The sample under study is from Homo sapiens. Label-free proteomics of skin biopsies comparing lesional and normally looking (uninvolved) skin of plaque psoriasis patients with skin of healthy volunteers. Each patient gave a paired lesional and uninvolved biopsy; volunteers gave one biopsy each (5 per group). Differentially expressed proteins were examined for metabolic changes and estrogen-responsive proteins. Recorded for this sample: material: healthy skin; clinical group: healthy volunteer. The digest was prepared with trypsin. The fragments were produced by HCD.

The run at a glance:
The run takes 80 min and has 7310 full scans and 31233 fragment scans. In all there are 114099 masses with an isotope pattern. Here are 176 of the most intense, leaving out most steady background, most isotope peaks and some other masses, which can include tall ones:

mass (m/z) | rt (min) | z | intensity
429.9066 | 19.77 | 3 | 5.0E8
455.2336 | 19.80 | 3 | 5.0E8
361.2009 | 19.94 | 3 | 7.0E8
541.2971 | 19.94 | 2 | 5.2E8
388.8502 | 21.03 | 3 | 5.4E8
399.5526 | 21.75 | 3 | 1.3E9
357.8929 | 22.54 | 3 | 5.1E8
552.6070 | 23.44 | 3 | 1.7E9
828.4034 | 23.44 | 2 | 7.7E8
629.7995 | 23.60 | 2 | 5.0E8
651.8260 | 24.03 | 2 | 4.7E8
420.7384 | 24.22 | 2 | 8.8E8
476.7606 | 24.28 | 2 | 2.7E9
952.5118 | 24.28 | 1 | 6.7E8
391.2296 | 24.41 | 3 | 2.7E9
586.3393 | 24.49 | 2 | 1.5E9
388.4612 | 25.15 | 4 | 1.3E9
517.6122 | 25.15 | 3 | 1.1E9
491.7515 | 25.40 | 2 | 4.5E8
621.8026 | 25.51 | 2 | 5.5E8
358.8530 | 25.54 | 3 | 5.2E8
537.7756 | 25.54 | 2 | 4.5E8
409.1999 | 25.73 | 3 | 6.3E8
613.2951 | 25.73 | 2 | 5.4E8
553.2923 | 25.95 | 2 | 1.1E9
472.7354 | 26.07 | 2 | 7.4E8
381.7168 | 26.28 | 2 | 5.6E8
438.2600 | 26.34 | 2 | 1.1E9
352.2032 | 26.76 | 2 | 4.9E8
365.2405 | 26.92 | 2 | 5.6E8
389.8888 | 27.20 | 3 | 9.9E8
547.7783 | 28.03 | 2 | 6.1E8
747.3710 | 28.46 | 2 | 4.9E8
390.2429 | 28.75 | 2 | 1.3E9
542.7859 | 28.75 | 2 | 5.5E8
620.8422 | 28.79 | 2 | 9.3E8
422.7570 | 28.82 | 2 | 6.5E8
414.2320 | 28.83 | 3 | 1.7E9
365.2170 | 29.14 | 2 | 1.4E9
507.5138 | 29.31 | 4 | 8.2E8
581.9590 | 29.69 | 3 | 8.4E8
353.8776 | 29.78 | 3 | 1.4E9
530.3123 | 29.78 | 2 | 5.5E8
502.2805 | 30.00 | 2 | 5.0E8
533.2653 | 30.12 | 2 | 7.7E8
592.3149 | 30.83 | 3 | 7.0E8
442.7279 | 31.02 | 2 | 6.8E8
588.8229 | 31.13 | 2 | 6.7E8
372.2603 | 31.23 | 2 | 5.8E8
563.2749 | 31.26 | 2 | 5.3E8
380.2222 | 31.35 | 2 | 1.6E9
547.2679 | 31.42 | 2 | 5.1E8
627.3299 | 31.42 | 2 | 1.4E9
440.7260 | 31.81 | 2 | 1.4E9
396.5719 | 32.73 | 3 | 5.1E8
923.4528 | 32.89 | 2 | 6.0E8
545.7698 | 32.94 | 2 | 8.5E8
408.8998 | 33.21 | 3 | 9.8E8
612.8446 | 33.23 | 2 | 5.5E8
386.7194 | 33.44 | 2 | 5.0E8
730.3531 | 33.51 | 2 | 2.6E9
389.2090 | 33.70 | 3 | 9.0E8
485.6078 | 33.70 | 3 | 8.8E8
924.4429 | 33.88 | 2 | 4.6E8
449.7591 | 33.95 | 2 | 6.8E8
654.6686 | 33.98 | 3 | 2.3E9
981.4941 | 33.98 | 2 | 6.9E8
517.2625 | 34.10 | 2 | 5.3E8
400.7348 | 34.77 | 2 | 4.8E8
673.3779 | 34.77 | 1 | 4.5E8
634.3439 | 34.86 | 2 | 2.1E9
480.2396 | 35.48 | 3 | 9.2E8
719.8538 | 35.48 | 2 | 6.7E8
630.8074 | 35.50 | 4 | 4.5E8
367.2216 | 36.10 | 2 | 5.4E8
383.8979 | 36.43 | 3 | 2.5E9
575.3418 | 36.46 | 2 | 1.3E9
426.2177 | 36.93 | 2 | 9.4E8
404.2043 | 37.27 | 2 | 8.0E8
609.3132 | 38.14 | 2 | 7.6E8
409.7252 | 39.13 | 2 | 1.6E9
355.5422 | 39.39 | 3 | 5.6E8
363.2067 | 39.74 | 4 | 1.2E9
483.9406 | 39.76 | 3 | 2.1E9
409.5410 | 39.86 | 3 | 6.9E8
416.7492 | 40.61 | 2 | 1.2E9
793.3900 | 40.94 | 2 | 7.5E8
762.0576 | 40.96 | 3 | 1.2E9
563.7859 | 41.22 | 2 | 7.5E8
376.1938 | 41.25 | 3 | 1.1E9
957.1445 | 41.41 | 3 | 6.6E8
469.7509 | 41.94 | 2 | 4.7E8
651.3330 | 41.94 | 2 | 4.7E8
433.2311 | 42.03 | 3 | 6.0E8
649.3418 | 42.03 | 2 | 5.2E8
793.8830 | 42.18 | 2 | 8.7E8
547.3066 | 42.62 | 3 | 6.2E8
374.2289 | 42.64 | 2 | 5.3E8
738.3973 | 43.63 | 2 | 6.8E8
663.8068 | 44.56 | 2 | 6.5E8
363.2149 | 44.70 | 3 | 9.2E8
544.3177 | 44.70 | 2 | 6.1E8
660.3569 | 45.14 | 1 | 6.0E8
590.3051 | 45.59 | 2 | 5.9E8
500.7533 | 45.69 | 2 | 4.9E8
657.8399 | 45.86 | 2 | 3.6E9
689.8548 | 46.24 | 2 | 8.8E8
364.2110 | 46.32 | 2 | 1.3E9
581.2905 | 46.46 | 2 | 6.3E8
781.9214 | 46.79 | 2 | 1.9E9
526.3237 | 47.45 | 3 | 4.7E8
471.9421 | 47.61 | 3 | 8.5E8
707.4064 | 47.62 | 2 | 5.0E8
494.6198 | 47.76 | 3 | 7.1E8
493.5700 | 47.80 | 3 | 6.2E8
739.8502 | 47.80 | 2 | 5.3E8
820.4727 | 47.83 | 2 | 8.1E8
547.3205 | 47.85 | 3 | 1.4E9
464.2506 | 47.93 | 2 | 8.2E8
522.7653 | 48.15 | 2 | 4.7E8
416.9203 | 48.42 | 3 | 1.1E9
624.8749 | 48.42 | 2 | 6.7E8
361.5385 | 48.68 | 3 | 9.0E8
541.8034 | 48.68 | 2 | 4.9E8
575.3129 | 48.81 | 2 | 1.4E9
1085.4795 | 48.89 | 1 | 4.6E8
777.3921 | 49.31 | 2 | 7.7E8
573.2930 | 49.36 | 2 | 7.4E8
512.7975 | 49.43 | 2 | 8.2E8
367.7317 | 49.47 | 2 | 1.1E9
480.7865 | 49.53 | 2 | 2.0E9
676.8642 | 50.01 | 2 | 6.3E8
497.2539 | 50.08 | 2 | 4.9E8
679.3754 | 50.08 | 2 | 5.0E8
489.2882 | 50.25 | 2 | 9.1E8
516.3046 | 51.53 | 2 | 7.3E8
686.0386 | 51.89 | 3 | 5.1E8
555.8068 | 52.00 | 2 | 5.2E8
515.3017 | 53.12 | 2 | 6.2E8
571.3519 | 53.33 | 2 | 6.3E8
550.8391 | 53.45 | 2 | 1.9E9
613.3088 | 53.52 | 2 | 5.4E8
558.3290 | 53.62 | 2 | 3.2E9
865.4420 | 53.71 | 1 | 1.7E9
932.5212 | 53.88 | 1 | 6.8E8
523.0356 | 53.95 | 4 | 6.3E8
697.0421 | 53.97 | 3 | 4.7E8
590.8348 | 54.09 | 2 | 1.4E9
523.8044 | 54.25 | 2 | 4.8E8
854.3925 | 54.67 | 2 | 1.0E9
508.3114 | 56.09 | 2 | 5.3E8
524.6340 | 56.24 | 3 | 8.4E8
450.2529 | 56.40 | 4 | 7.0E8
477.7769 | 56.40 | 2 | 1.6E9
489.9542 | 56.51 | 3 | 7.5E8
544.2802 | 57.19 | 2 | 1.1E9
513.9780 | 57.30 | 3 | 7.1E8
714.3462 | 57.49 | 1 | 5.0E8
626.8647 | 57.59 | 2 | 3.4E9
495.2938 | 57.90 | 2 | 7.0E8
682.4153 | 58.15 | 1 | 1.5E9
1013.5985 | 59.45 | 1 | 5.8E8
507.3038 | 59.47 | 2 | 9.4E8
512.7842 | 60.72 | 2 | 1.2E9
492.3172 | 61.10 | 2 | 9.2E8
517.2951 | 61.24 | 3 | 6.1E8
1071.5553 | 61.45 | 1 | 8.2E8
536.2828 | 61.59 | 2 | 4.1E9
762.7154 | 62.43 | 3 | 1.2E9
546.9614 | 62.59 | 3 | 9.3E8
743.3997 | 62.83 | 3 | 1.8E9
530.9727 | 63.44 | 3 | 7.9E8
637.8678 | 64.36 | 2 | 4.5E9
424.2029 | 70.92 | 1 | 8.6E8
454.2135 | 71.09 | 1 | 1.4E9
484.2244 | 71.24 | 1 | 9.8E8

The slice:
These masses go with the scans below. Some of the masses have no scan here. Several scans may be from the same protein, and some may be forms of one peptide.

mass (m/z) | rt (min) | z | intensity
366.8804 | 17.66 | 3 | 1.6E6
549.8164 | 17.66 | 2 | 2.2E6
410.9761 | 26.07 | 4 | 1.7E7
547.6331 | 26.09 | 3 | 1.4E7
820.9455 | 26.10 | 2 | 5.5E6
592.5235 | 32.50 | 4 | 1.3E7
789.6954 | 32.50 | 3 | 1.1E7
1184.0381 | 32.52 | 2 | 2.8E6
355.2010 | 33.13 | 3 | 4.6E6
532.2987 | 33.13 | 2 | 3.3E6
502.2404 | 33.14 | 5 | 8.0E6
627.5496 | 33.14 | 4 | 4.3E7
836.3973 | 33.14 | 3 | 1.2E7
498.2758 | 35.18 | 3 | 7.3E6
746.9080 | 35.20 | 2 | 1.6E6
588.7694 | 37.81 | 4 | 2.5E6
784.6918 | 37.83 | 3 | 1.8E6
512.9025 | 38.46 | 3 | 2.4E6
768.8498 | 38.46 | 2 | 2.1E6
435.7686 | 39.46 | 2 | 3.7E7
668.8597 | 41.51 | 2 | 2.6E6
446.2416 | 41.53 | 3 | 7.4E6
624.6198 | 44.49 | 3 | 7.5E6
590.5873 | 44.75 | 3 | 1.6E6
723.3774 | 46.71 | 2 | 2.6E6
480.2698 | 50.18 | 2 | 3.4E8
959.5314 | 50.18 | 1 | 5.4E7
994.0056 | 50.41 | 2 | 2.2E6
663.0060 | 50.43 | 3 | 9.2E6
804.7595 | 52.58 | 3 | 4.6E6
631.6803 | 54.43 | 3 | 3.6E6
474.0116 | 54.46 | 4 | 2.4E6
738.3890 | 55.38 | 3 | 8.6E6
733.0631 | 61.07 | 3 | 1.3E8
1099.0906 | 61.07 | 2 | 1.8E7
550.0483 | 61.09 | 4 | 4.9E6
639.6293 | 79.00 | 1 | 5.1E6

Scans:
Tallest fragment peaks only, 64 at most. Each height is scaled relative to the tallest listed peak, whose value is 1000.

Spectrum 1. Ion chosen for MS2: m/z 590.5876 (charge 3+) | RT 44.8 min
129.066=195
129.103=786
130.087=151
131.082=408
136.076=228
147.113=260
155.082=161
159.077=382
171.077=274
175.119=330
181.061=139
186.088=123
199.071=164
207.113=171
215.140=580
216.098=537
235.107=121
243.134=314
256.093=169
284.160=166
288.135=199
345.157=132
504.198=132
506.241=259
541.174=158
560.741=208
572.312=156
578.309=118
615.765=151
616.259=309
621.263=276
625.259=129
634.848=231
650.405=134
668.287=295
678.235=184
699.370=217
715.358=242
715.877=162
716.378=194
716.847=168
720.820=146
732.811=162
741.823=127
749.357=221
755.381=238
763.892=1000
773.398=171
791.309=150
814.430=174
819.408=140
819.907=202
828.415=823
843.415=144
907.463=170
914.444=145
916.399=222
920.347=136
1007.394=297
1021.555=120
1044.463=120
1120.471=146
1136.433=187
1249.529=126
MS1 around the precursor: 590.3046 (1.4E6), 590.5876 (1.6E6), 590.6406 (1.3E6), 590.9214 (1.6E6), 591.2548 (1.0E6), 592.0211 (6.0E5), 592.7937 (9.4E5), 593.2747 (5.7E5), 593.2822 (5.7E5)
Suggested sequence: GTFSQLSELHC(gsh)DK (confidence 85%)
Source protein: Hemoglobin subunit delta (HBD, P02042) (or a close relative)
Peak assignments:
- y1-H2O, 129.10
- y1-NH3, 130.09
- a2, 131.08
- y1, 147.11
- b2, 159.08
- b3-H2O, 288.14
- y8-H2O++, 616.26
- y8++, 625.26
- y10++, 732.81
- y5, 920.35
- y7, 1136.43
- y8, 1249.53

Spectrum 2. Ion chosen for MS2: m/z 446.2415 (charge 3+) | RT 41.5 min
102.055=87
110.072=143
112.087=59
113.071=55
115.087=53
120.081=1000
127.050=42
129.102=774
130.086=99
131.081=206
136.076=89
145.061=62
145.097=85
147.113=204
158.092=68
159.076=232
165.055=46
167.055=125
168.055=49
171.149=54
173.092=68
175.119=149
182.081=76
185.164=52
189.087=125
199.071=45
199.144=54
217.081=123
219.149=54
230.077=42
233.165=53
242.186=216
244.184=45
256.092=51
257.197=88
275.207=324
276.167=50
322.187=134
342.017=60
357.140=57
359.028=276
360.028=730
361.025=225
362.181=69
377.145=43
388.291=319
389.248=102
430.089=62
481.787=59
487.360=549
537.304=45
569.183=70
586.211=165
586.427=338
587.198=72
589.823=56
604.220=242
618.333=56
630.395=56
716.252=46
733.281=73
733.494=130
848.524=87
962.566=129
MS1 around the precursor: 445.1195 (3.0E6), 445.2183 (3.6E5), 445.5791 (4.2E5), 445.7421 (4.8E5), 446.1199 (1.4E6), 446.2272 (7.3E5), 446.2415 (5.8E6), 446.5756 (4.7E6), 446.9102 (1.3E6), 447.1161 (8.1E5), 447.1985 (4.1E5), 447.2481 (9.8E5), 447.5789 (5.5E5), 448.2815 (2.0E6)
Suggested sequence: TGSENDFVVLKK (confidence 99%)
Source protein: Keratin, type II cytoskeletal 1b (KRT77, Q7Z794) (or a close relative)
Peak assignments:
- imm. E, 102.06
- imm. F, 120.08
- GS-H2O internal, 127.05
- y1-H2O, 129.10
- y1-NH3, 130.09
- a2, 131.08
- GS internal, 145.06
- y1, 147.11
- b2, 159.08
- VV-CO internal, 171.15
- SE-CO internal, 189.09
- SE-H2O internal, 199.07
- VV internal, 199.14
- SE internal, 217.08
- ND internal, 230.08
- LK internal, 242.19
- y4++, 244.18
- y2-H2O, 257.20
- y2, 275.21
- b4-H2O, 357.14
- NDF internal, 377.15
- y3, 388.29
- y8++, 481.79
- y4, 487.36
- y9-H2O++, 537.30
- b6-H2O, 586.21
- y5, 586.43
- b6-NH3, 587.20
- y10++, 589.82
- b6, 604.22
- y11++, 618.33
- b7-H2O, 733.28
- y6, 733.49
- y7, 848.52
- y8, 962.57

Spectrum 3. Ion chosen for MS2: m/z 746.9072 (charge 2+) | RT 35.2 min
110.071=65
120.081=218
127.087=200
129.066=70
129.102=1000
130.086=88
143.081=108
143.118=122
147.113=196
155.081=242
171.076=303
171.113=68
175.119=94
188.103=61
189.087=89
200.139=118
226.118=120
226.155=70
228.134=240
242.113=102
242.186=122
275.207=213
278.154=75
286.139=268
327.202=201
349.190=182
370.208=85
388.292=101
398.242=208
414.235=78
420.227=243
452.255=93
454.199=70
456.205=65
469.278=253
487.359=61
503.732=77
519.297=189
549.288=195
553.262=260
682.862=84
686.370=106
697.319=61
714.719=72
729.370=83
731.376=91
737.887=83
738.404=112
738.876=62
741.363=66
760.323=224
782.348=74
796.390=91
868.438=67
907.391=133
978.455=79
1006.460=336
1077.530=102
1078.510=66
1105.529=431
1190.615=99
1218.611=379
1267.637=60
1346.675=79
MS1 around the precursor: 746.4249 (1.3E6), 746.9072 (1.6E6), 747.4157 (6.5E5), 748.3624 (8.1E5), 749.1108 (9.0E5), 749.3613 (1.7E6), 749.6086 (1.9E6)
Against scan 2, the neutral mass is about 156.10 Da heavier. Recurring here: that scan's y1, y2, y3 and y4. Moved by the same mass: scan 2's b6 to 760.32 (b7 here).
Suggested sequence: RTGSENDFVVLKK (confidence 99%)
Source protein: Keratin, type II cytoskeletal 1b (KRT77, Q7Z794) (or a close relative)
Peak assignments:
- imm. F, 120.08
- y1-H2O, 129.10
- y1-NH3, 130.09
- y1, 147.11
- y2, 275.21
- y3, 388.29
- b8++, 454.20
- y4, 487.36
- b9++, 503.73
- b10++, 553.26
- b7, 760.32
- b8, 907.39
- b9, 1006.46
- a10, 1077.53
- b10, 1105.53
- a11, 1190.62
- b11, 1218.61

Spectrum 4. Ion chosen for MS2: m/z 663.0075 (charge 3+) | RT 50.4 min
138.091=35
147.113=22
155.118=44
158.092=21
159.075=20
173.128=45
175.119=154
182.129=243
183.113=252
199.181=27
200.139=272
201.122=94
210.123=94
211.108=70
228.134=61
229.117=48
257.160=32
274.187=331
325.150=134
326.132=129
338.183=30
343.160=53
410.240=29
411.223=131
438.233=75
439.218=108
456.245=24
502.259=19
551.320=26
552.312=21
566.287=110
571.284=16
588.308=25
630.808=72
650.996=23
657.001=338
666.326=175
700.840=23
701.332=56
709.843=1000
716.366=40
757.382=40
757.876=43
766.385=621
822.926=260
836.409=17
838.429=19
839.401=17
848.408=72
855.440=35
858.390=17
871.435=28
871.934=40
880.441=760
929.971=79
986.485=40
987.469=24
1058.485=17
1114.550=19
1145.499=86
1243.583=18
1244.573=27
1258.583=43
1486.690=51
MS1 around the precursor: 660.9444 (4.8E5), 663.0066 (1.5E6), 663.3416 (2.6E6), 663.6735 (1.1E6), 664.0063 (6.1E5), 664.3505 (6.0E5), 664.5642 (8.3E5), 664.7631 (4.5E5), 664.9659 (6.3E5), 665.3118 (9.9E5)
Suggested sequence: QVDLLSAEQMRQNAEVR (confidence 99%)
Source protein: Keratin, type II cytoskeletal 1b (KRT77, Q7Z794) (or a close relative)
Peak assignments:
- y1-NH3, 158.09
- SA internal, 159.08
- LS-CO internal, 173.13
- y1, 175.12
- LS-H2O internal, 183.11
- a2, 200.14
- LS internal, 201.12
- b2-H2O, 210.12
- b2-NH3, 211.11
- b2, 228.13
- DL internal, 229.12
- y2-NH3, 257.16
- y2, 274.19
- b3-H2O, 325.15
- b3-NH3, 326.13
- b3, 343.16
- b4-H2O, 438.23
- b4-NH3, 439.22
- b4, 456.25
- y8++, 502.26
- b5-H2O, 551.32
- y9++, 566.29
- y5-NH3, 571.28
- y5, 588.31
- y10++, 630.81
- p-H2O+++, 657.00
- y11++, 666.33
- y12-H2O++, 700.84
- y12-NH3++, 701.33
- y12++, 709.84
- y6, 716.37
- y13-NH3++, 757.88
- y13++, 766.39
- y14++, 822.93
- b8-H2O, 838.43
- b15-H2O++, 848.41
- y7-NH3, 855.44
- y15-H2O++, 871.44
- y15-NH3++, 871.93
- y15++, 880.44
- y16++, 929.97
- y8-NH3, 986.49
- y9-NH3, 1114.55
- y10-NH3, 1243.58

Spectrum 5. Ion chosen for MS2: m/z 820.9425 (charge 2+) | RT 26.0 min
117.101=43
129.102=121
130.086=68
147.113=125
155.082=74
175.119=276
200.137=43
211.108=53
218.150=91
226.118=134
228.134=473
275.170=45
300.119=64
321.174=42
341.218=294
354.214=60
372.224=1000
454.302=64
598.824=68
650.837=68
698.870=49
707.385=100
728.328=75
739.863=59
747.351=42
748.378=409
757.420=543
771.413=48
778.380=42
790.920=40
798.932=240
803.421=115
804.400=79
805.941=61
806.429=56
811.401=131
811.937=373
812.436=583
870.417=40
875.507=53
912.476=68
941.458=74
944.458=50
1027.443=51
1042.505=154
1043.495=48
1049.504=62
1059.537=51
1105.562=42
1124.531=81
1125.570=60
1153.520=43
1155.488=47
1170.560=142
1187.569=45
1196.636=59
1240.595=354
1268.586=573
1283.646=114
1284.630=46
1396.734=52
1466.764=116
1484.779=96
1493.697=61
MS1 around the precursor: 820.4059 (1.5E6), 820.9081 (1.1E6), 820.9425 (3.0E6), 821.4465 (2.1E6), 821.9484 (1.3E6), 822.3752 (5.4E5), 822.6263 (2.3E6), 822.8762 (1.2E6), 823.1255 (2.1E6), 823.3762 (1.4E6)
Suggested sequence: VQIIQTSTNTSHRR (confidence 90%)
Source protein: Keratin, type II cytoskeletal 1b (KRT77, Q7Z794) (or a close relative)
Peak assignments:
- y1, 175.12
- a2, 200.14
- b2-NH3, 211.11
- b2, 228.13
- b3, 341.22
- b4, 454.30
- y11++, 650.84
- y12-NH3++, 698.87
- y12++, 707.39
- y13++, 771.41
- p-H2O++, 811.94
- p-NH3++, 812.44
- y8-NH3, 941.46
- y9-NH3, 1042.51
- y9, 1059.54
- y10-NH3, 1170.56
- y10, 1187.57
- y11-NH3, 1283.65
- y12-NH3, 1396.73
- b13, 1466.76

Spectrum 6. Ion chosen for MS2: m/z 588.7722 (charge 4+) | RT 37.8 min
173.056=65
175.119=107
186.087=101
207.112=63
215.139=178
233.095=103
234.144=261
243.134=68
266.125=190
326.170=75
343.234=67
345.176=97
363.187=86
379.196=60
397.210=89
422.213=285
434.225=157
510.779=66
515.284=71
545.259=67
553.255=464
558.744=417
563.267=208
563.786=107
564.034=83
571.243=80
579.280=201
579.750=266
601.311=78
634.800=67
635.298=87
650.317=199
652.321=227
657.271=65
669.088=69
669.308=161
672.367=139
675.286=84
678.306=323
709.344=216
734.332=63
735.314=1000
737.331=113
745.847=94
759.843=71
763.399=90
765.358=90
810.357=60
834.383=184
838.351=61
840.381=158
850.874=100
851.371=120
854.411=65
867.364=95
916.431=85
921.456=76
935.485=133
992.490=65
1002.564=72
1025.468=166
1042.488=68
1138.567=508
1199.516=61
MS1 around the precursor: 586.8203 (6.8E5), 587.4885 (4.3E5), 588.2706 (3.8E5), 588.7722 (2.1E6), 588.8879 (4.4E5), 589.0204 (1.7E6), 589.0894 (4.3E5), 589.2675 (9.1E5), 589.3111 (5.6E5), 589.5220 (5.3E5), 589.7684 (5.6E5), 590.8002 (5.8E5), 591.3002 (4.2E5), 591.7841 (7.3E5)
Suggested sequence: HQGVMVGMGQKDSYVGDEAQ(deam)SK (confidence 99%)
Source protein: Actin, cytoplasmic 1 (ACTB, P60709) (or a close relative)
Peak assignments:
- GD internal, 173.06
- QG internal, 186.09
- y2, 234.14
- b2, 266.13
- y3-H2O, 345.18
- y3, 363.19
- b4, 422.21
- y4, 434.23
- y5-H2O, 545.26
- b5, 553.26
- y5, 563.27
- b12++, 634.80
- b6-NH3, 635.30
- b6, 652.32
- b13-H2O++, 669.31
- b7, 709.34
- y7, 735.31
- b14++, 759.84
- y8, 834.38
- b8, 840.38
- y16++, 850.87
- y16++ 13C, 851.37
- b10, 1025.47
- y11, 1199.52

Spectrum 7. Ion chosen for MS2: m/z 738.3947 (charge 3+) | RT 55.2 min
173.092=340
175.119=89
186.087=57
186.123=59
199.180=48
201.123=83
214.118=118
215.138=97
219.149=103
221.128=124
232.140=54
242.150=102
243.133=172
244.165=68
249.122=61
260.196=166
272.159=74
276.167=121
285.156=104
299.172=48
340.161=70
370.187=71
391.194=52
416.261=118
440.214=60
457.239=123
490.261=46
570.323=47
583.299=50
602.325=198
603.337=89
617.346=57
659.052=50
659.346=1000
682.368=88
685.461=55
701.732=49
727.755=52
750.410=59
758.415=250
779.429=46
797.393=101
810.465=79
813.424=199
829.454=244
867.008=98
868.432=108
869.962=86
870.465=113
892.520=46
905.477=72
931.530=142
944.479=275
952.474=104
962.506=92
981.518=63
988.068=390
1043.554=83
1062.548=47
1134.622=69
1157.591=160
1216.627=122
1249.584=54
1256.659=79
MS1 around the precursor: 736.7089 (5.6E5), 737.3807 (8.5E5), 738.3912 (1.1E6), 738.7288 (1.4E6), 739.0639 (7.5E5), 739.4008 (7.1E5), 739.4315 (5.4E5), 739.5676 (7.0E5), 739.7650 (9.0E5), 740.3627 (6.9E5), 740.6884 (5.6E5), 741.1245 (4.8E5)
Suggested sequence: TAVNALW(ox)GKVNVDAVGGEALGR (confidence 25%)
Source protein: Hemoglobin subunit delta (HBD, P02042) (or a close relative), if the peptide is right
Peak assignments:
- b2, 173.09
- y1, 175.12
- NA internal, 186.09
- GK internal, 186.12
- VN internal, 214.12
- y2, 232.14
- ALG internal, 242.15
- a3, 244.17
- b3, 272.16
- AVN internal, 285.16
- NAL internal, 299.17
- y4, 416.26
- b5-NH3, 440.21
- b5, 457.24
- b6, 570.32
- y6, 602.33
- y7, 659.35
- y8, 758.42
- y16-H2O++, 813.42
- y9, 829.45
- y17-H2O++, 869.96
- y17-H2O++ 13C, 870.47
- y18-H2O++, 905.48
- y10, 944.48
- y19-H2O++, 962.51
- y11, 1043.55
- y12, 1157.59
- y13, 1256.66

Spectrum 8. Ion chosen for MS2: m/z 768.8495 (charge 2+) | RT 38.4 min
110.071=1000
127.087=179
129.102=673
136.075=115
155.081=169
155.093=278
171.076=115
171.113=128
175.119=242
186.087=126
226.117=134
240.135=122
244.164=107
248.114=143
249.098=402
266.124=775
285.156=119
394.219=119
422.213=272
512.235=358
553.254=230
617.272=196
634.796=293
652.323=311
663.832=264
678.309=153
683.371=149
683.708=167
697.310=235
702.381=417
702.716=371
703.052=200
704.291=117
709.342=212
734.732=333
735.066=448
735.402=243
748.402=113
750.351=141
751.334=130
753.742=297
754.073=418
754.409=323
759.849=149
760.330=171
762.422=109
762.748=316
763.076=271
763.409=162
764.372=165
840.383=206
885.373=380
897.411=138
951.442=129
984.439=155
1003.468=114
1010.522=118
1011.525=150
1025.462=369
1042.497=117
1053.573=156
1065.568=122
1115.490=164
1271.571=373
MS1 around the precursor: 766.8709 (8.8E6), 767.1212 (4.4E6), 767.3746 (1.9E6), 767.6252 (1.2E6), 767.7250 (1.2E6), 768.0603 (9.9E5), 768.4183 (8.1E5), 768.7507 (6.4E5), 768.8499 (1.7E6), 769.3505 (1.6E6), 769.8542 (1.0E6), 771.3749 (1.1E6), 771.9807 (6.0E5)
Compared with scan 6, the neutral mass is about 815.38 Da lighter. Shared peaks include that scan's b2, b4, b5, b6, b7, b8, b10 and b12++.
Suggested sequence: HQGVMVGMGQKDSY (confidence 99%)
Source protein: Actin, cytoplasmic 1 (ACTB, P60709) (or a close relative)
Peak assignments:
- imm. H, 110.07
- imm. Y, 136.08
- QG internal, 186.09
- b2-H2O, 248.11
- b2-NH3, 249.10
- b2, 266.12
- QGV internal, 285.16
- a4, 394.22
- b4, 422.21
- y4, 512.24
- b5, 553.25
- b12++, 634.80
- b6, 652.32
- b13++, 678.31
- y6, 697.31
- b7, 709.34
- p-H2O++, 759.85
- p-NH3++, 760.33
- b8, 840.38
- y8, 885.37
- b9, 897.41
- y9, 984.44
- b10, 1025.46
- y10, 1115.49
- y12, 1271.57

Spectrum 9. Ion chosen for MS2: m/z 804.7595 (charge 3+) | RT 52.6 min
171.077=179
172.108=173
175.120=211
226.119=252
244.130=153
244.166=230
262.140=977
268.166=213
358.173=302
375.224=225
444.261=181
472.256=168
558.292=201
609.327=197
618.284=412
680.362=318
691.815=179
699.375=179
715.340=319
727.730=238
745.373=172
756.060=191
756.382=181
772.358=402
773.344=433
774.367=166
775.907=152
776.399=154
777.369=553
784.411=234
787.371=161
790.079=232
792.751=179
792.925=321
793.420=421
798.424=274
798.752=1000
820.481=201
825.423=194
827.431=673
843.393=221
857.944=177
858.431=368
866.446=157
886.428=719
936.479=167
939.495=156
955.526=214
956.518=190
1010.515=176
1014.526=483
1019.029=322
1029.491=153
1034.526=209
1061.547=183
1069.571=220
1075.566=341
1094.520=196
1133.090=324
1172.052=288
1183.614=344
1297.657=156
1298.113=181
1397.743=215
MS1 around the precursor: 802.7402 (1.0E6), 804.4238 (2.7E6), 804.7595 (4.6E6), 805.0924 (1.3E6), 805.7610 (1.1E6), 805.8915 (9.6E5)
Suggested sequence: TQEREQIMVLNNKFASFIDK at M+1 (confidence 80%)
Source protein: Keratin, type II cytoskeletal 1b (KRT77, Q7Z794) (or a close relative), if the peptide is right
Peak assignments:
- y2-H2O, 244.13
- y2, 262.14
- y3, 375.22
- y5, 609.33
- y6, 680.36
- b6, 772.36
- p-H2O+++, 798.42
- p-NH3+++, 798.75
- y7, 827.43
- b14-NH3++, 857.94
- b14++, 866.45
- b16-H2O++, 936.48
- y8, 955.53
- b17-NH3++, 1010.52
- y9, 1069.57
- b18++, 1075.57
- y10, 1183.61

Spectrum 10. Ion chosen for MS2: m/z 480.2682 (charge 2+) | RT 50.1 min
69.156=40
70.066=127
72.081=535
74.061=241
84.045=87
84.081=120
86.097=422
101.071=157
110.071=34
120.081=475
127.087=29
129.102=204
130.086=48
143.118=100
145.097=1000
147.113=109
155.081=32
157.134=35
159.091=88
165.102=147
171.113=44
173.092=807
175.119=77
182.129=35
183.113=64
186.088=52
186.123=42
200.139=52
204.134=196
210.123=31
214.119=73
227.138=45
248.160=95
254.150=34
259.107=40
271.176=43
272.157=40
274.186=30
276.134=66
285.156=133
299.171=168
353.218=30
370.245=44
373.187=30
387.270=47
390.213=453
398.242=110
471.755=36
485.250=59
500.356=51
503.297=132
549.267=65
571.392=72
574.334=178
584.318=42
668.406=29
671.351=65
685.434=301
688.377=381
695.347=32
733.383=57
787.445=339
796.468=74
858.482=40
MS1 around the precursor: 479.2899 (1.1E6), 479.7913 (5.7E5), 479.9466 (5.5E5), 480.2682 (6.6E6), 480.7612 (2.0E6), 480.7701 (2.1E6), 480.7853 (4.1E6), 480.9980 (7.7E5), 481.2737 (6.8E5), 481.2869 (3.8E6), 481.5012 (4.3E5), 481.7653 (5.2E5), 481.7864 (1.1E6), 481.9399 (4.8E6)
Suggested sequence: TAVNALWGK (confidence 99%)
Source protein: Hemoglobin subunit delta (HBD, P02042) (or a close relative)
Peak assignments:
- imm. V, 72.08
- a1, 74.06
- imm. K-NH3, 84.08
- imm. L/I, 86.10
- y1-H2O, 129.10
- y1-NH3, 130.09
- AV-CO internal, 143.12
- a2, 145.10
- y1, 147.11
- b2-H2O, 155.08
- imm. W, 159.09
- AV internal, 171.11
- b2, 173.09
- NA internal, 186.09
- y2-H2O, 186.12
- y2, 204.13
- VN internal, 214.12
- b3-H2O, 254.15
- b3, 272.16
- AVN internal, 285.16
- NAL internal, 299.17
- y3-NH3, 373.19
- y3, 390.21
- VNAL internal, 398.24
- p-NH3++, 471.76
- NALW internal, 485.25
- y4, 503.30
- y5, 574.33
- y6-NH3, 671.35
- y6, 688.38
- y7, 787.45
- y8, 858.48
Apparently also in the isolation window: FQNALLVR, 2+, precursor 480.78. Ions: y1 175.12, y2 274.19, b2 276.13, y3 387.27, y4 500.36, y5 571.39, y6 685.43

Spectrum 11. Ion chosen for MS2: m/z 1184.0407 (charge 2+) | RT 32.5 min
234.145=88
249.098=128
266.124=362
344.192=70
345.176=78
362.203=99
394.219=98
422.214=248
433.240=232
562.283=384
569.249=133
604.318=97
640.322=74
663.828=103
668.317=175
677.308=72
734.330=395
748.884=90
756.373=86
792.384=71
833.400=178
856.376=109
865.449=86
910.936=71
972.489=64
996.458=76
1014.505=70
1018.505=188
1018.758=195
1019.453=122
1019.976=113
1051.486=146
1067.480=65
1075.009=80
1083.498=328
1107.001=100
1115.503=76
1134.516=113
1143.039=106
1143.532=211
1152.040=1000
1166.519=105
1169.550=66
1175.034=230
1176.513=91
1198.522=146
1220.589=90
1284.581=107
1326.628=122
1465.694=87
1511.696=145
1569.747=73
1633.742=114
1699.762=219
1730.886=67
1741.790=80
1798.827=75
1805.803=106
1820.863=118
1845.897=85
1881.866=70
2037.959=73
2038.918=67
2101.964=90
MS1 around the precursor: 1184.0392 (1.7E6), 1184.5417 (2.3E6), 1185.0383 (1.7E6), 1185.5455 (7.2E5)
Compared with scan 6, this peptide measures about 15.01 Da heavier. Shared peaks include that scan's b2, b4 and y2.
Suggested sequence: HQGVM(ox)VGMGQKDSYVGDEAQSK (confidence 99%)
Source protein: Actin, cytoplasmic 1 (ACTB, P60709) (or a close relative)
Peak assignments:
- y2, 234.15
- b2-NH3, 249.10
- b2, 266.12
- y3-H2O, 344.19
- y3-NH3, 345.18
- y3, 362.20
- a4, 394.22
- b4, 422.21
- y4, 433.24
- y5, 562.28
- b5, 569.25
- b6-CH4SO, 604.32
- a6, 640.32
- b6, 668.32
- y6, 677.31
- y7, 734.33
- b8-CH4SO, 792.38
- y8, 833.40
- b8, 856.38
- y9, 996.46
- y20++, 1051.49
- b20++, 1067.48
- y10, 1083.50
- y21-NH3++, 1107.00
- y21++, 1115.50
- p-CH4SO++, 1152.04
- b11, 1169.55
- p-H2O++, 1175.03
- y11, 1198.52
- b12-CH4SO, 1220.59
- b12, 1284.58
- y12, 1326.63
- y14, 1511.70
- b15-CH4SO, 1569.75
- b15, 1633.74
- y16, 1699.76
- b17-CH4SO, 1741.79
- y17, 1798.83
- b17, 1805.80
- y18-CH4SO, 1881.87
- y20-CH4SO, 2037.96
- y20, 2101.96

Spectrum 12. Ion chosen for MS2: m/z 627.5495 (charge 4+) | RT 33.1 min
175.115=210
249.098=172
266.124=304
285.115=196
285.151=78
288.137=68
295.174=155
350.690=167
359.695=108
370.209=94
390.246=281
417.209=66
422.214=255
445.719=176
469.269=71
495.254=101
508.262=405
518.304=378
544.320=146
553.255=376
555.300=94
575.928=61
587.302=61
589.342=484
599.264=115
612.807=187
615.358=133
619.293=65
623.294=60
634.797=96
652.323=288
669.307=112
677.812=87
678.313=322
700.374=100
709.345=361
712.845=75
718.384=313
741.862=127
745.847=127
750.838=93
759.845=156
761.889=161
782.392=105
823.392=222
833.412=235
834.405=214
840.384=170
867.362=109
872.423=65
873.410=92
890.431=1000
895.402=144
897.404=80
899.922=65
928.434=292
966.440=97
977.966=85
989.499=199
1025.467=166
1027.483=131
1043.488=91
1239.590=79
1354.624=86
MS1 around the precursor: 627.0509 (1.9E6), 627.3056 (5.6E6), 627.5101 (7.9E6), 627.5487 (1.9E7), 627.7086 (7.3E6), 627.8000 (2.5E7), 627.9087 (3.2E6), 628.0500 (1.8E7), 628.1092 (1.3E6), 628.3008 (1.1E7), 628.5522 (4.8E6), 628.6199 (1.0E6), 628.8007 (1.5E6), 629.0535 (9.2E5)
Against scan 8, the neutral mass is about 970.48 Da heavier. The peaks in common include scan 8's b5, b6, b7, b8, b9, b10, b12++ and b13++.
Suggested sequence: HQGVMVGMGQKDSYVGDEAQSKR (confidence 99%)
Source protein: Actin, cytoplasmic 1 (ACTB, P60709) (or a close relative)
Peak assignments:
- b2-NH3, 249.10
- b2, 266.12
- GVM internal, 288.14
- y5++, 295.17
- y6-H2O++, 350.69
- y6++, 359.70
- y3, 390.25
- y7++, 417.21
- b4, 422.21
- y8++, 445.72
- y9++, 495.25
- y4, 518.30
- b5, 553.26
- y5, 589.34
- y17+++, 619.29
- p-NH3++++, 623.29
- b12++, 634.80
- b6, 652.32
- b13-H2O++, 669.31
- y12++, 677.81
- b13++, 678.31
- y6-H2O, 700.37
- b7, 709.35
- y6, 718.38
- y13++, 741.86
- b14-H2O++, 750.84
- b14++, 759.85
- y7, 833.41
- y15++, 834.41
- b8, 840.38
- y8-H2O, 872.42
- y8-NH3, 873.41
- y8, 890.43
- b17++, 895.40
- b9, 897.40
- y16++, 899.92
- y17++, 928.43
- y18++, 977.97
- y9, 989.50
- b10, 1025.47
- y19++, 1043.49
- y11, 1239.59
- y12, 1354.62

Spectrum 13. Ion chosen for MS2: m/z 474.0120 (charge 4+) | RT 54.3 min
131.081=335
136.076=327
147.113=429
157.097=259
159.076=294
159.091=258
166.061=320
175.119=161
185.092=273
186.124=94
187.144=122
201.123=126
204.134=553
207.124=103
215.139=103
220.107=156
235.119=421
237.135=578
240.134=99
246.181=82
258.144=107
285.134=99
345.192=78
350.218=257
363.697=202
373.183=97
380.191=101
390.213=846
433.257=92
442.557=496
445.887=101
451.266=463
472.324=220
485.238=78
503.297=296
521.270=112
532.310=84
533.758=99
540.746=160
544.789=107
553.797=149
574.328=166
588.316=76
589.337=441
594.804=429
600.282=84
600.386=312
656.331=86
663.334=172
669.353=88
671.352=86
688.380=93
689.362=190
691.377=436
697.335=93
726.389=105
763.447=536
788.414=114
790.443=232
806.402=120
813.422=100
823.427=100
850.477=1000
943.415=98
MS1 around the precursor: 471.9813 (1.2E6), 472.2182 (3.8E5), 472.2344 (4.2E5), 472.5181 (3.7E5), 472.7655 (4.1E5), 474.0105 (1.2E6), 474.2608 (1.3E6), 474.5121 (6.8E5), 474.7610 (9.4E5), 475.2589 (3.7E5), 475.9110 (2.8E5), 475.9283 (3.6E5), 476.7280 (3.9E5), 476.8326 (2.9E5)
Compared with scan 10, this peptide measures about 933.50 Da heavier. The peaks in common include scan 10's y1, y2, y3, y4, y5 and y6.
Suggested sequence: VHLTPEEKTAVNALWGK (confidence 99%)
Source protein: Hemoglobin subunit delta (HBD, P02042) (or a close relative)
Peak assignments:
- y1, 147.11
- imm. W, 159.09
- y2-H2O, 186.12
- y2, 204.13
- b2, 237.14
- b3, 350.22
- y3-NH3, 373.18
- y3, 390.21
- b4-H2O, 433.26
- b4, 451.27
- y4, 503.30
- b10-H2O++, 544.79
- b10++, 553.80
- y5, 574.33
- y6-NH3, 671.35
- y6, 688.38
- b7, 806.40

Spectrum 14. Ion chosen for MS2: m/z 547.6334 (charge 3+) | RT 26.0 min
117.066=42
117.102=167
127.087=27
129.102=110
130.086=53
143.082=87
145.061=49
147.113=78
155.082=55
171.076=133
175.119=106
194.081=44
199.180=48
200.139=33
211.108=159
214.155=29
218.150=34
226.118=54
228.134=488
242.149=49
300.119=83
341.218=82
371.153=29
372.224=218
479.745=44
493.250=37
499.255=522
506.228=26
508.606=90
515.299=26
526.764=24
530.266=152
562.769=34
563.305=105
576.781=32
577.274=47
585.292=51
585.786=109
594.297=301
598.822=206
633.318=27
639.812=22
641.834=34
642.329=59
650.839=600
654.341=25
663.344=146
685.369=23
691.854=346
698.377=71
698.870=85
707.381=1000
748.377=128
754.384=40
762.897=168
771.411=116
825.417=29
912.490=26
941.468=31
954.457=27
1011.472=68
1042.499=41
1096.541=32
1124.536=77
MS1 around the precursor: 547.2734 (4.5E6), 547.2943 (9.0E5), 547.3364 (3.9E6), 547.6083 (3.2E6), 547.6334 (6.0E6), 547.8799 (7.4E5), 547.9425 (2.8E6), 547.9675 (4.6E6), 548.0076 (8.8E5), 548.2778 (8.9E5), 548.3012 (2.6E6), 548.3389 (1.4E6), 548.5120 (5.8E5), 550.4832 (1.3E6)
Same neutral mass as scan 5, in a different charge state and at about the same time. Shared peaks include scan 5's b2, b3, y1, y11++, y12++ and y13++.
Suggested sequence: VQIIQTSTNTSHRR (confidence 99%)
Source protein: Keratin, type II cytoskeletal 1b (KRT77, Q7Z794) (or a close relative)
Peak assignments:
- y1, 175.12
- a2, 200.14
- b2-NH3, 211.11
- QI-CO internal, 214.16
- b2, 228.13
- QI internal, 242.15
- b3, 341.22
- y8++, 479.75
- y9++, 530.27
- y10-H2O++, 585.29
- y10-NH3++, 585.79
- y10++, 594.30
- y11-H2O++, 641.83
- y11-NH3++, 642.33
- y11++, 650.84
- y12-H2O++, 698.38
- y12-NH3++, 698.87
- y12++, 707.38
- y13-NH3++, 762.90
- y13++, 771.41
- y9-NH3, 1042.50

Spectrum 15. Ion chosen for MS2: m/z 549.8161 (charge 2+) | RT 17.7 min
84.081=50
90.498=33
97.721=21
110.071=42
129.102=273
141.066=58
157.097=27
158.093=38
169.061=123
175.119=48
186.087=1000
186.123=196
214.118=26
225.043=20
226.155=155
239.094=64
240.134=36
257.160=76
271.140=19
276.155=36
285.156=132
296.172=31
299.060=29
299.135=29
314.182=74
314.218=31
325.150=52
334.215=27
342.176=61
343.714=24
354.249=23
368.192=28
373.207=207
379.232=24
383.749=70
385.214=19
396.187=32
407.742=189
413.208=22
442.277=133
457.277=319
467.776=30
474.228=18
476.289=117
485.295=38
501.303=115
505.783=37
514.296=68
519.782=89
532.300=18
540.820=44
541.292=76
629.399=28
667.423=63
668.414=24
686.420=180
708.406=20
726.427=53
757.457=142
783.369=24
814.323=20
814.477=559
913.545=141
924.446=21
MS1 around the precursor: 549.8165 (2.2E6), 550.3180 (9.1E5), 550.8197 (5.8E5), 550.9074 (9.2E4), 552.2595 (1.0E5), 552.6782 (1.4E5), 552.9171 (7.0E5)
Suggested sequence: ANVGAGKKPKE (confidence 99%)
Source protein: Small ribosomal subunit protein eS24 (RPS24, P62847)
Peak assignments:
- imm. K-NH3, 84.08
- VG-CO internal, 129.10
- VG internal, 157.10
- a2, 158.09
- b2-NH3, 169.06
- b2, 186.09
- GK internal, 186.12
- NV internal, 214.12
- KP internal, 226.16
- a3, 257.16
- NVG internal, 271.14
- y2, 276.16
- b3, 285.16
- a4, 314.18
- GKK internal, 314.22
- b4-NH3, 325.15
- b4, 342.18
- y6++, 343.71
- KKP internal, 354.25
- y3, 373.21
- y7++, 379.23
- b5-NH3, 396.19
- y8++, 407.74
- y9++, 457.28
- b10-NH3++, 467.78
- b10++, 476.29
- y4, 501.30
- y10-NH3++, 505.78
- y10++, 514.30
- y5, 629.40
- y6-H2O, 668.41
- y6, 686.42
- b8, 726.43
- y7, 757.46
- y8, 814.48
- y9, 913.55

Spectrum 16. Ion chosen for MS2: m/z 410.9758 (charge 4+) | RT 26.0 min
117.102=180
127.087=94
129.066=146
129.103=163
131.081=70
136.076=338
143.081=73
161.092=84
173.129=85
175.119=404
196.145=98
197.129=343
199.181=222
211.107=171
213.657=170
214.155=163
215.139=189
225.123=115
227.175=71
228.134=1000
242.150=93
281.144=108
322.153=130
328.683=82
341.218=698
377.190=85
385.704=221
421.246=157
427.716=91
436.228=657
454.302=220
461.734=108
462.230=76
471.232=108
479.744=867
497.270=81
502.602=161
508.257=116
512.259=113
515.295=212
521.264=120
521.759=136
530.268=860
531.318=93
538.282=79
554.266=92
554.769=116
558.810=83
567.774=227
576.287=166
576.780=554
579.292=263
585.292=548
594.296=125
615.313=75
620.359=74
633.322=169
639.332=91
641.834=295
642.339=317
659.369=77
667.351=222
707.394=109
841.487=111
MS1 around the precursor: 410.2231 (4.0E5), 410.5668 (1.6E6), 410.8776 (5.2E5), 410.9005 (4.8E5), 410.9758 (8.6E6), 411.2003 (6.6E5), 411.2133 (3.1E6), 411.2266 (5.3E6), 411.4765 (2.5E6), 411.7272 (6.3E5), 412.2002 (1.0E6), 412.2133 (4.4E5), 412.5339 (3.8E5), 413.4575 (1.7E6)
The same neutral mass as scan 5, at another charge and at about the same time. The peaks in common include scan 5's b2, b3, b4 and y1.
Suggested sequence: VQIIQTSTNTSHRR (confidence 99%)
Source protein: Keratin, type II cytoskeletal 1b (KRT77, Q7Z794) (or a close relative)
Peak assignments:
- y1, 175.12
- II-CO internal, 199.18
- b2-NH3, 211.11
- QI-CO internal, 214.16
- II internal, 227.18
- b2, 228.13
- QI internal, 242.15
- y5++, 328.68
- b3, 341.22
- y6-NH3++, 377.19
- y6++, 385.70
- y7-NH3++, 427.72
- y7++, 436.23
- b4, 454.30
- y8-NH3++, 471.23
- y8++, 479.74
- y9-H2O++, 521.26
- y9-NH3++, 521.76
- y9++, 530.27
- y4-NH3, 538.28
- y10-H2O++, 585.29
- y10++, 594.30
- y5-NH3, 639.33
- y11-H2O++, 641.83
- y11-H2O++ 13C, 642.34

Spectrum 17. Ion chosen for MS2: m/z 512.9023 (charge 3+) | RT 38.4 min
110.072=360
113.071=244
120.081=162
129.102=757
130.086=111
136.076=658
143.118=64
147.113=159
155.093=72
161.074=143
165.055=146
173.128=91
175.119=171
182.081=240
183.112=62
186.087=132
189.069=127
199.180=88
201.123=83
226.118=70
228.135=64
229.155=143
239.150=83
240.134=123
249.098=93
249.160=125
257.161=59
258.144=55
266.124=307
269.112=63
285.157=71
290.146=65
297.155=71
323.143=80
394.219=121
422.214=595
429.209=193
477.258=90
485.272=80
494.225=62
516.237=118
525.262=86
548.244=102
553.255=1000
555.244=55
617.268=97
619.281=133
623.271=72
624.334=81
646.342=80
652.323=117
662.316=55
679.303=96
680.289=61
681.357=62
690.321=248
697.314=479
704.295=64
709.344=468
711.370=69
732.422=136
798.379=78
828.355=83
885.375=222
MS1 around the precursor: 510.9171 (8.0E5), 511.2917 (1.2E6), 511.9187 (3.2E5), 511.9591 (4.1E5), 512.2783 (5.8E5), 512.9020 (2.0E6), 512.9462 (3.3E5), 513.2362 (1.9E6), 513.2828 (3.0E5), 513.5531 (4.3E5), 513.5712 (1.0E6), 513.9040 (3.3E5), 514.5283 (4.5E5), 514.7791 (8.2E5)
Same neutral mass as scan 8, at another charge and at about the same time. Recurring here: scan 8's b2, b4, b5, b6, b7, y6 and y8.
Suggested sequence: HQGVMVGMGQKDSY (confidence 99%)
Source protein: Actin, cytoplasmic 1 (ACTB, P60709) (or a close relative)
Peak assignments:
- imm. H, 110.07
- imm. Y, 136.08
- GM-CO internal, 161.07
- y1, 182.08
- QG internal, 186.09
- GM internal, 189.07
- b2-NH3, 249.10
- QK internal, 257.16
- b2, 266.12
- y2, 269.11
- QGV internal, 285.16
- b3, 323.14
- a4, 394.22
- b4, 422.21
- GQKD internal, 429.21
- y4-H2O, 494.23
- a5, 525.26
- b5, 553.26
- y5-NH3, 623.27
- b6, 652.32
- y6-H2O, 679.30
- y6-NH3, 680.29
- y6, 697.31
- b7, 709.34
- y7, 828.36
- y8, 885.38

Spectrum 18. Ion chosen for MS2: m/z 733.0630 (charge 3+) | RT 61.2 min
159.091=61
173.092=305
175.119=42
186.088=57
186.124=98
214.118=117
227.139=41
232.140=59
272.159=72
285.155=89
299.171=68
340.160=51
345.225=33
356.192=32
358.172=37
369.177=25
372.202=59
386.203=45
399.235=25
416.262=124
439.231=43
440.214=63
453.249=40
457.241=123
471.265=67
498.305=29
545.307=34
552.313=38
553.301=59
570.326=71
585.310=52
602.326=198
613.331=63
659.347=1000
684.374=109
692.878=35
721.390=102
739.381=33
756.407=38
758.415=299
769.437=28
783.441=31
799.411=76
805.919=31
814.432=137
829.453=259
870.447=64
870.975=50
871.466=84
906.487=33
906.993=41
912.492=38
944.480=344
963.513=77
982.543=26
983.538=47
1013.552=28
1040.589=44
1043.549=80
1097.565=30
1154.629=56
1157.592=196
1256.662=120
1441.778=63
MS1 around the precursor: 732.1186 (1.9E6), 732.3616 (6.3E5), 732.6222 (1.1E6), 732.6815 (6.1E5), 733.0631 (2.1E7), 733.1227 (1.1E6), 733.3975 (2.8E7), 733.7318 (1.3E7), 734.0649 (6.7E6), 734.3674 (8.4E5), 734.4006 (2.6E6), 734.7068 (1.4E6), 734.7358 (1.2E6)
Relative to scan 10, this peptide measures about 1237.65 Da heavier. Shared peaks include scan 10's b2 and b3. Moved by the same mass: scan 10's y2 to 1441.78 (y15 here).
Suggested sequence: TAVNALWGKVNVDAVGGEALGR (confidence 99%)
Source protein: Hemoglobin subunit delta (HBD, P02042) (or a close relative)
Peak assignments:
- imm. W, 159.09
- b2, 173.09
- y1, 175.12
- NA internal, 186.09
- GK internal, 186.12
- VN internal, 214.12
- y2, 232.14
- b3, 272.16
- AVN internal, 285.16
- NAL internal, 299.17
- y3, 345.23
- AVNA internal, 356.19
- b4-NH3, 369.18
- WGK internal, 372.20
- b4, 386.20
- y4-NH3, 399.24
- y4, 416.26
- b5-H2O, 439.23
- b5-NH3, 440.21
- b5, 457.24
- b9++, 471.27
- y5, 545.31
- b6-H2O, 552.31
- b6-NH3, 553.30
- b6, 570.33
- y6, 602.33
- y7, 659.35
- y14-NH3++, 684.37
- y14++, 692.88
- y15++, 721.39
- b7-NH3, 739.38
- b7, 756.41
- y8, 758.42
- y16-NH3++, 805.92
- y16++, 814.43
- y9, 829.45
- y17++, 870.98
- y18++, 906.49
- y18++ 13C, 906.99
- y10, 944.48
- y19++, 963.51
- b10, 1040.59
- y11, 1043.55
- b11, 1154.63
- y12, 1157.59
- y13, 1256.66
- y15, 1441.78

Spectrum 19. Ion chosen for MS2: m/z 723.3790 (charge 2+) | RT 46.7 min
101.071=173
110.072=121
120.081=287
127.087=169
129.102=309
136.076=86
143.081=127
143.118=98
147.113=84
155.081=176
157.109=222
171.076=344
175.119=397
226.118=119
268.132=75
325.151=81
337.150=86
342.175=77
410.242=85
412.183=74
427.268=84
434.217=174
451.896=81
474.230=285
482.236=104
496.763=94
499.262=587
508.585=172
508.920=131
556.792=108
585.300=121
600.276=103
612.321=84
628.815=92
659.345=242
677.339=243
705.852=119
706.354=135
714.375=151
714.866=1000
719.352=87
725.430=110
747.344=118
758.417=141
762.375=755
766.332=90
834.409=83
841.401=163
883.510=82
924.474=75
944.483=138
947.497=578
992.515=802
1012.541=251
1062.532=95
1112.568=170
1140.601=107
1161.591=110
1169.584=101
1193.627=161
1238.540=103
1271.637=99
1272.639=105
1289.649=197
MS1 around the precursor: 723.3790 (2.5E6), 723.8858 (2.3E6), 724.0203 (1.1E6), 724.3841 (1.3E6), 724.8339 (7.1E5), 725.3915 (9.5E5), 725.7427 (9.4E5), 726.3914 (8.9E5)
Suggested sequence: RQVDLLSAEQMR (confidence 99%)
Source protein: Keratin, type II cytoskeletal 1b (KRT77, Q7Z794) (or a close relative)
Peak assignments:
- imm. Q, 101.07
- y1-H2O, 157.11
- y1, 175.12
- y3, 434.22
- b4-NH3, 482.24
- b4, 499.26
- p-H2O++, 714.38
- p-NH3++, 714.87
- b6, 725.43
- y7, 834.41
- y8, 947.50
- b9, 1012.54
- y9, 1062.53
- b10, 1140.60
- y10, 1161.59
- b11, 1271.64
- b11 13C, 1272.64
- y11, 1289.65

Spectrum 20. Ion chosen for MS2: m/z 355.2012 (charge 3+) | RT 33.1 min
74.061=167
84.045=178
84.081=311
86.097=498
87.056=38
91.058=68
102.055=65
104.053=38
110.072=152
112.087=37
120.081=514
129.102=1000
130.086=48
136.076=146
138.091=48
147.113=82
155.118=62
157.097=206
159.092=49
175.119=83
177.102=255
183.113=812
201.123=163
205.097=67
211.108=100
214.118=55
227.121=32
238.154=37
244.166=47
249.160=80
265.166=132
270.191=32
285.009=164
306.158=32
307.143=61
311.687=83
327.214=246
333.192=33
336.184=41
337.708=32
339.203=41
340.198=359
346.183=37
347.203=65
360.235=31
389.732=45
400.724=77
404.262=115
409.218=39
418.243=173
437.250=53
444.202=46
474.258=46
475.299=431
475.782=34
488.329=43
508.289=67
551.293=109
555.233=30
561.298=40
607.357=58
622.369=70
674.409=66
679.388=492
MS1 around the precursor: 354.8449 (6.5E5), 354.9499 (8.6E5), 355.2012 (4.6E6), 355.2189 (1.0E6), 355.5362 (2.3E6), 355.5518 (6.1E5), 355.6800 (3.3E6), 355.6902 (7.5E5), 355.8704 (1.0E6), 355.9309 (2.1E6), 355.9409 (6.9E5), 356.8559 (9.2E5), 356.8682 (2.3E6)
Suggested sequence: EVGVGFATRK (confidence 99%)
Source protein: Fatty acid-binding protein, adipocyte (FABP4, P15090)
Peak assignments:
- y1++, 74.06
- imm. E-H2O, 84.05
- imm. K-NH3, 84.08
- a1, 102.06
- imm. R-NH3, 112.09
- imm. F, 120.08
- y1-H2O, 129.10
- y1-NH3, 130.09
- y1, 147.11
- a2, 201.12
- b2-H2O, 211.11
- GVG internal, 214.12
- y4++, 238.15
- y5++, 311.69
- y6++, 340.20
- y7++, 389.73
- y3, 404.26
- y8++, 418.24
- y4, 475.30
- y5, 622.37
- y6, 679.39

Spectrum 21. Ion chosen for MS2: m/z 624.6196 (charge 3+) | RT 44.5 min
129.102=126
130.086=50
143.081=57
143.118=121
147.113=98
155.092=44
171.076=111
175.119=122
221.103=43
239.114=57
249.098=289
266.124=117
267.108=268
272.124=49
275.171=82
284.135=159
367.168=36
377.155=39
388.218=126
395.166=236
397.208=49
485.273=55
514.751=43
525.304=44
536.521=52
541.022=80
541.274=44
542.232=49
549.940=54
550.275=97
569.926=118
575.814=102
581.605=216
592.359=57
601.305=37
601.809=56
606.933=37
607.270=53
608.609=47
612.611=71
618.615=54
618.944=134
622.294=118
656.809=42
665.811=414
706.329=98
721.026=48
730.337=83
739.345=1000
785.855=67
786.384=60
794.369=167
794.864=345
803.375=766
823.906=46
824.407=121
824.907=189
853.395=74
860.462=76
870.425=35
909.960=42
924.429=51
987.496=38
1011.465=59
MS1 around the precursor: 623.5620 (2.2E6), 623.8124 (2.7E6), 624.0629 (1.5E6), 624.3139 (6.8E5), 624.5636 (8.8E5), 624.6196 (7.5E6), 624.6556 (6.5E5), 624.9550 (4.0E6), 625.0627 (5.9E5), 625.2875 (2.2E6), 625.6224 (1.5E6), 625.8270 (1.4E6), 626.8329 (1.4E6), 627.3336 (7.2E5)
Suggested sequence: (ac)-SHQFSSQSAFSSMSRR (confidence 90%)
Source protein: Keratin, type II cytoskeletal 1b (KRT77, Q7Z794) (or a close relative)
Peak assignments:
- y1, 175.12
- a2, 239.11
- b2-H2O, 249.10
- HQ internal, 266.12
- b2, 267.11
- a3, 367.17
- b3-H2O, 377.16
- b3, 395.17
- y9++, 514.75
- b4, 542.23
- y15+++, 581.61
- p-H2O+++, 618.62
- p-NH3+++, 618.94
- y11++, 622.29
- y12-H2O++, 656.81
- y12++, 665.81
- y6-NH3, 706.33
- y13-H2O++, 730.34
- y13++, 739.35
- y14-H2O++, 794.37
- y14-NH3++, 794.86
- y14++, 803.38
- y7-NH3, 853.40
- y7, 870.43
- y8-NH3, 924.43
- y9-NH3, 1011.47

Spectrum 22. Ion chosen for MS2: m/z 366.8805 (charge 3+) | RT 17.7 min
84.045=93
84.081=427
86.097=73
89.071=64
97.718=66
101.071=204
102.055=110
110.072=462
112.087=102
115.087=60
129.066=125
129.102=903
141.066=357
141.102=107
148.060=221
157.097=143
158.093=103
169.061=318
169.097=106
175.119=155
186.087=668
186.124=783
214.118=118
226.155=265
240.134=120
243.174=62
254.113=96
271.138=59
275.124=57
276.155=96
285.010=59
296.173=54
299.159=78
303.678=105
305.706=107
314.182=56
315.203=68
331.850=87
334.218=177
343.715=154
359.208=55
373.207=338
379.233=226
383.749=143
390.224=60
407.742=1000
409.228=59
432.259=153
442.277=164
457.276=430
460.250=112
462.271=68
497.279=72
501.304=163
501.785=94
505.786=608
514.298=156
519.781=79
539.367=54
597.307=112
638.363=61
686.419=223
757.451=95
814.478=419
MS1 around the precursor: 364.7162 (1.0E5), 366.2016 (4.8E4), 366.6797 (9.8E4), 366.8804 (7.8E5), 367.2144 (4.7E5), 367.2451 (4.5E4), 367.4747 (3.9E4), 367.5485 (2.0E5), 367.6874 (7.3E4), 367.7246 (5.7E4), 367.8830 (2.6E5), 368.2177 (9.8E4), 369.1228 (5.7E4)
The same neutral mass as scan 15, at another charge and at about the same time. Recurring here: scan 15's y6, y6++, y7, y7++, y8, y8++, y9++ and y10++.
Suggested sequence: ANVGAGKKPKE (confidence 99%)
Source protein: Small ribosomal subunit protein eS24 (RPS24, P62847)
Peak assignments:
- imm. E-H2O, 84.05
- imm. K-NH3, 84.08
- GA-CO internal, 101.07
- imm. E, 102.06
- GA internal, 129.07
- VG-CO internal, 129.10
- y1, 148.06
- VG internal, 157.10
- a2, 158.09
- b2-NH3, 169.06
- b2, 186.09
- GK internal, 186.12
- NV internal, 214.12
- KP internal, 226.16
- NVG internal, 271.14
- y2, 276.16
- GAGK internal, 314.18
- y5++, 315.20
- y6++, 343.72
- y3, 373.21
- y7++, 379.23
- y8++, 407.74
- y9++, 457.28
- y4, 501.30
- y10-NH3++, 505.79
- y10++, 514.30
- y6, 686.42
- y7, 757.45
- y8, 814.48

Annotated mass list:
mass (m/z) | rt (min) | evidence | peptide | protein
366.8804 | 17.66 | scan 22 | ANVGAGKKPKE | RPS24
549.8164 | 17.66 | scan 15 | ANVGAGKKPKE | RPS24
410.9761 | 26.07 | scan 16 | VQIIQTSTNTSHRR | KRT77 (or a close relative)
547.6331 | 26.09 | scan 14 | VQIIQTSTNTSHRR | KRT77 (or a close relative)
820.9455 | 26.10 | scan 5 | VQIIQTSTNTSHRR | KRT77 (or a close relative)
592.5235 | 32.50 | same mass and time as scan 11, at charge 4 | HQGVM(ox)VGMGQKDSYVGDEAQSK | ACTB (or a close relative)
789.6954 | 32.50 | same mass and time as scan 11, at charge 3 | HQGVM(ox)VGMGQKDSYVGDEAQSK | ACTB (or a close relative)
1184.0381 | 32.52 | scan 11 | HQGVM(ox)VGMGQKDSYVGDEAQSK | ACTB (or a close relative)
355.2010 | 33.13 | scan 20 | EVGVGFATRK | FABP4
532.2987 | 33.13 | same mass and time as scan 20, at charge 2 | EVGVGFATRK | FABP4
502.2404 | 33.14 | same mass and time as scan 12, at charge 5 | HQGVMVGMGQKDSYVGDEAQSKR | ACTB (or a close relative)
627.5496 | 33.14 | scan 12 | HQGVMVGMGQKDSYVGDEAQSKR | ACTB (or a close relative)
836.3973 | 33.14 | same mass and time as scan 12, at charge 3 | HQGVMVGMGQKDSYVGDEAQSKR | ACTB (or a close relative)
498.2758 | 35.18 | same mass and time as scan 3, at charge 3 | RTGSENDFVVLKK | KRT77 (or a close relative)
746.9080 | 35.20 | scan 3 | RTGSENDFVVLKK | KRT77 (or a close relative)
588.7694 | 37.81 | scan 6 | HQGVMVGMGQKDSYVGDEAQ(deam)SK | ACTB (or a close relative)
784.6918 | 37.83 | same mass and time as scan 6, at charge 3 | HQGVMVGMGQKDSYVGDEAQ(deam)SK | ACTB (or a close relative)
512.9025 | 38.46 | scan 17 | HQGVMVGMGQKDSY | ACTB (or a close relative)
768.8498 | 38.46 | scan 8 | HQGVMVGMGQKDSY | ACTB (or a close relative)
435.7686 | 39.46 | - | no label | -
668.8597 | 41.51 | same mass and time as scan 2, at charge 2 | TGSENDFVVLKK | KRT77 (or a close relative)
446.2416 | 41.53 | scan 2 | TGSENDFVVLKK | KRT77 (or a close relative)
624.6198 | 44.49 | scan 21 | (ac)-SHQFSSQSAFSSMSRR | KRT77 (or a close relative)
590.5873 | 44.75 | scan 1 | GTFSQLSELHC(gsh)DK | HBD (or a close relative)
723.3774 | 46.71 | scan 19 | RQVDLLSAEQMR | KRT77 (or a close relative)
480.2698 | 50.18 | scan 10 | TAVNALWGK | HBD (or a close relative)
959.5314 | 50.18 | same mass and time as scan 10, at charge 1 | TAVNALWGK | HBD (or a close relative)
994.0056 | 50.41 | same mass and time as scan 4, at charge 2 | QVDLLSAEQMRQNAEVR | KRT77 (or a close relative)
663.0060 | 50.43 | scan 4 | QVDLLSAEQMRQNAEVR | KRT77 (or a close relative)
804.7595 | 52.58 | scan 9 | TQEREQIMVLNNKFASFIDK at M+1 (uncertain) | KRT77 (or a close relative), if the peptide is right
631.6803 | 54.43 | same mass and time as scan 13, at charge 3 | VHLTPEEKTAVNALWGK | HBD (or a close relative)
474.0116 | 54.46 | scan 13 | VHLTPEEKTAVNALWGK | HBD (or a close relative)
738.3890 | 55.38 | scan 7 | TAVNALW(ox)GKVNVDAVGGEALGR (only a guess) | HBD (or a close relative), if the peptide is right
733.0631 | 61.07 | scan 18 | TAVNALWGKVNVDAVGGEALGR | HBD (or a close relative)
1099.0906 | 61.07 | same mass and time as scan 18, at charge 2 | TAVNALWGKVNVDAVGGEALGR | HBD (or a close relative)
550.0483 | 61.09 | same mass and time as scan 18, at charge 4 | TAVNALWGKVNVDAVGGEALGR | HBD (or a close relative)
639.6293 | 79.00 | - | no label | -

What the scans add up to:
- Scans 1, 10, 13 and 18: 4 peptides of Hemoglobin subunit delta (HBD, P02042). These scans cover residues 2-31 and 84-96 of its 147 residues. Scan 7 may belong here too.
- Scans 2, 3, 4, 5, 14, 16, 19 and 21: 6 peptides of Keratin, type II cytoskeletal 1b (KRT77, Q7Z794). These scans cover residues 2-17, 224-241, 261-273 and 562-575 of its 578 residues. Scan 9 may belong here too.
- Scans 6, 8, 11, 12 and 17: 3 peptides of Actin, cytoplasmic 1 (ACTB, P60709). These scans cover residues 40-62 of its 375 residues. Each could also come from a close relative.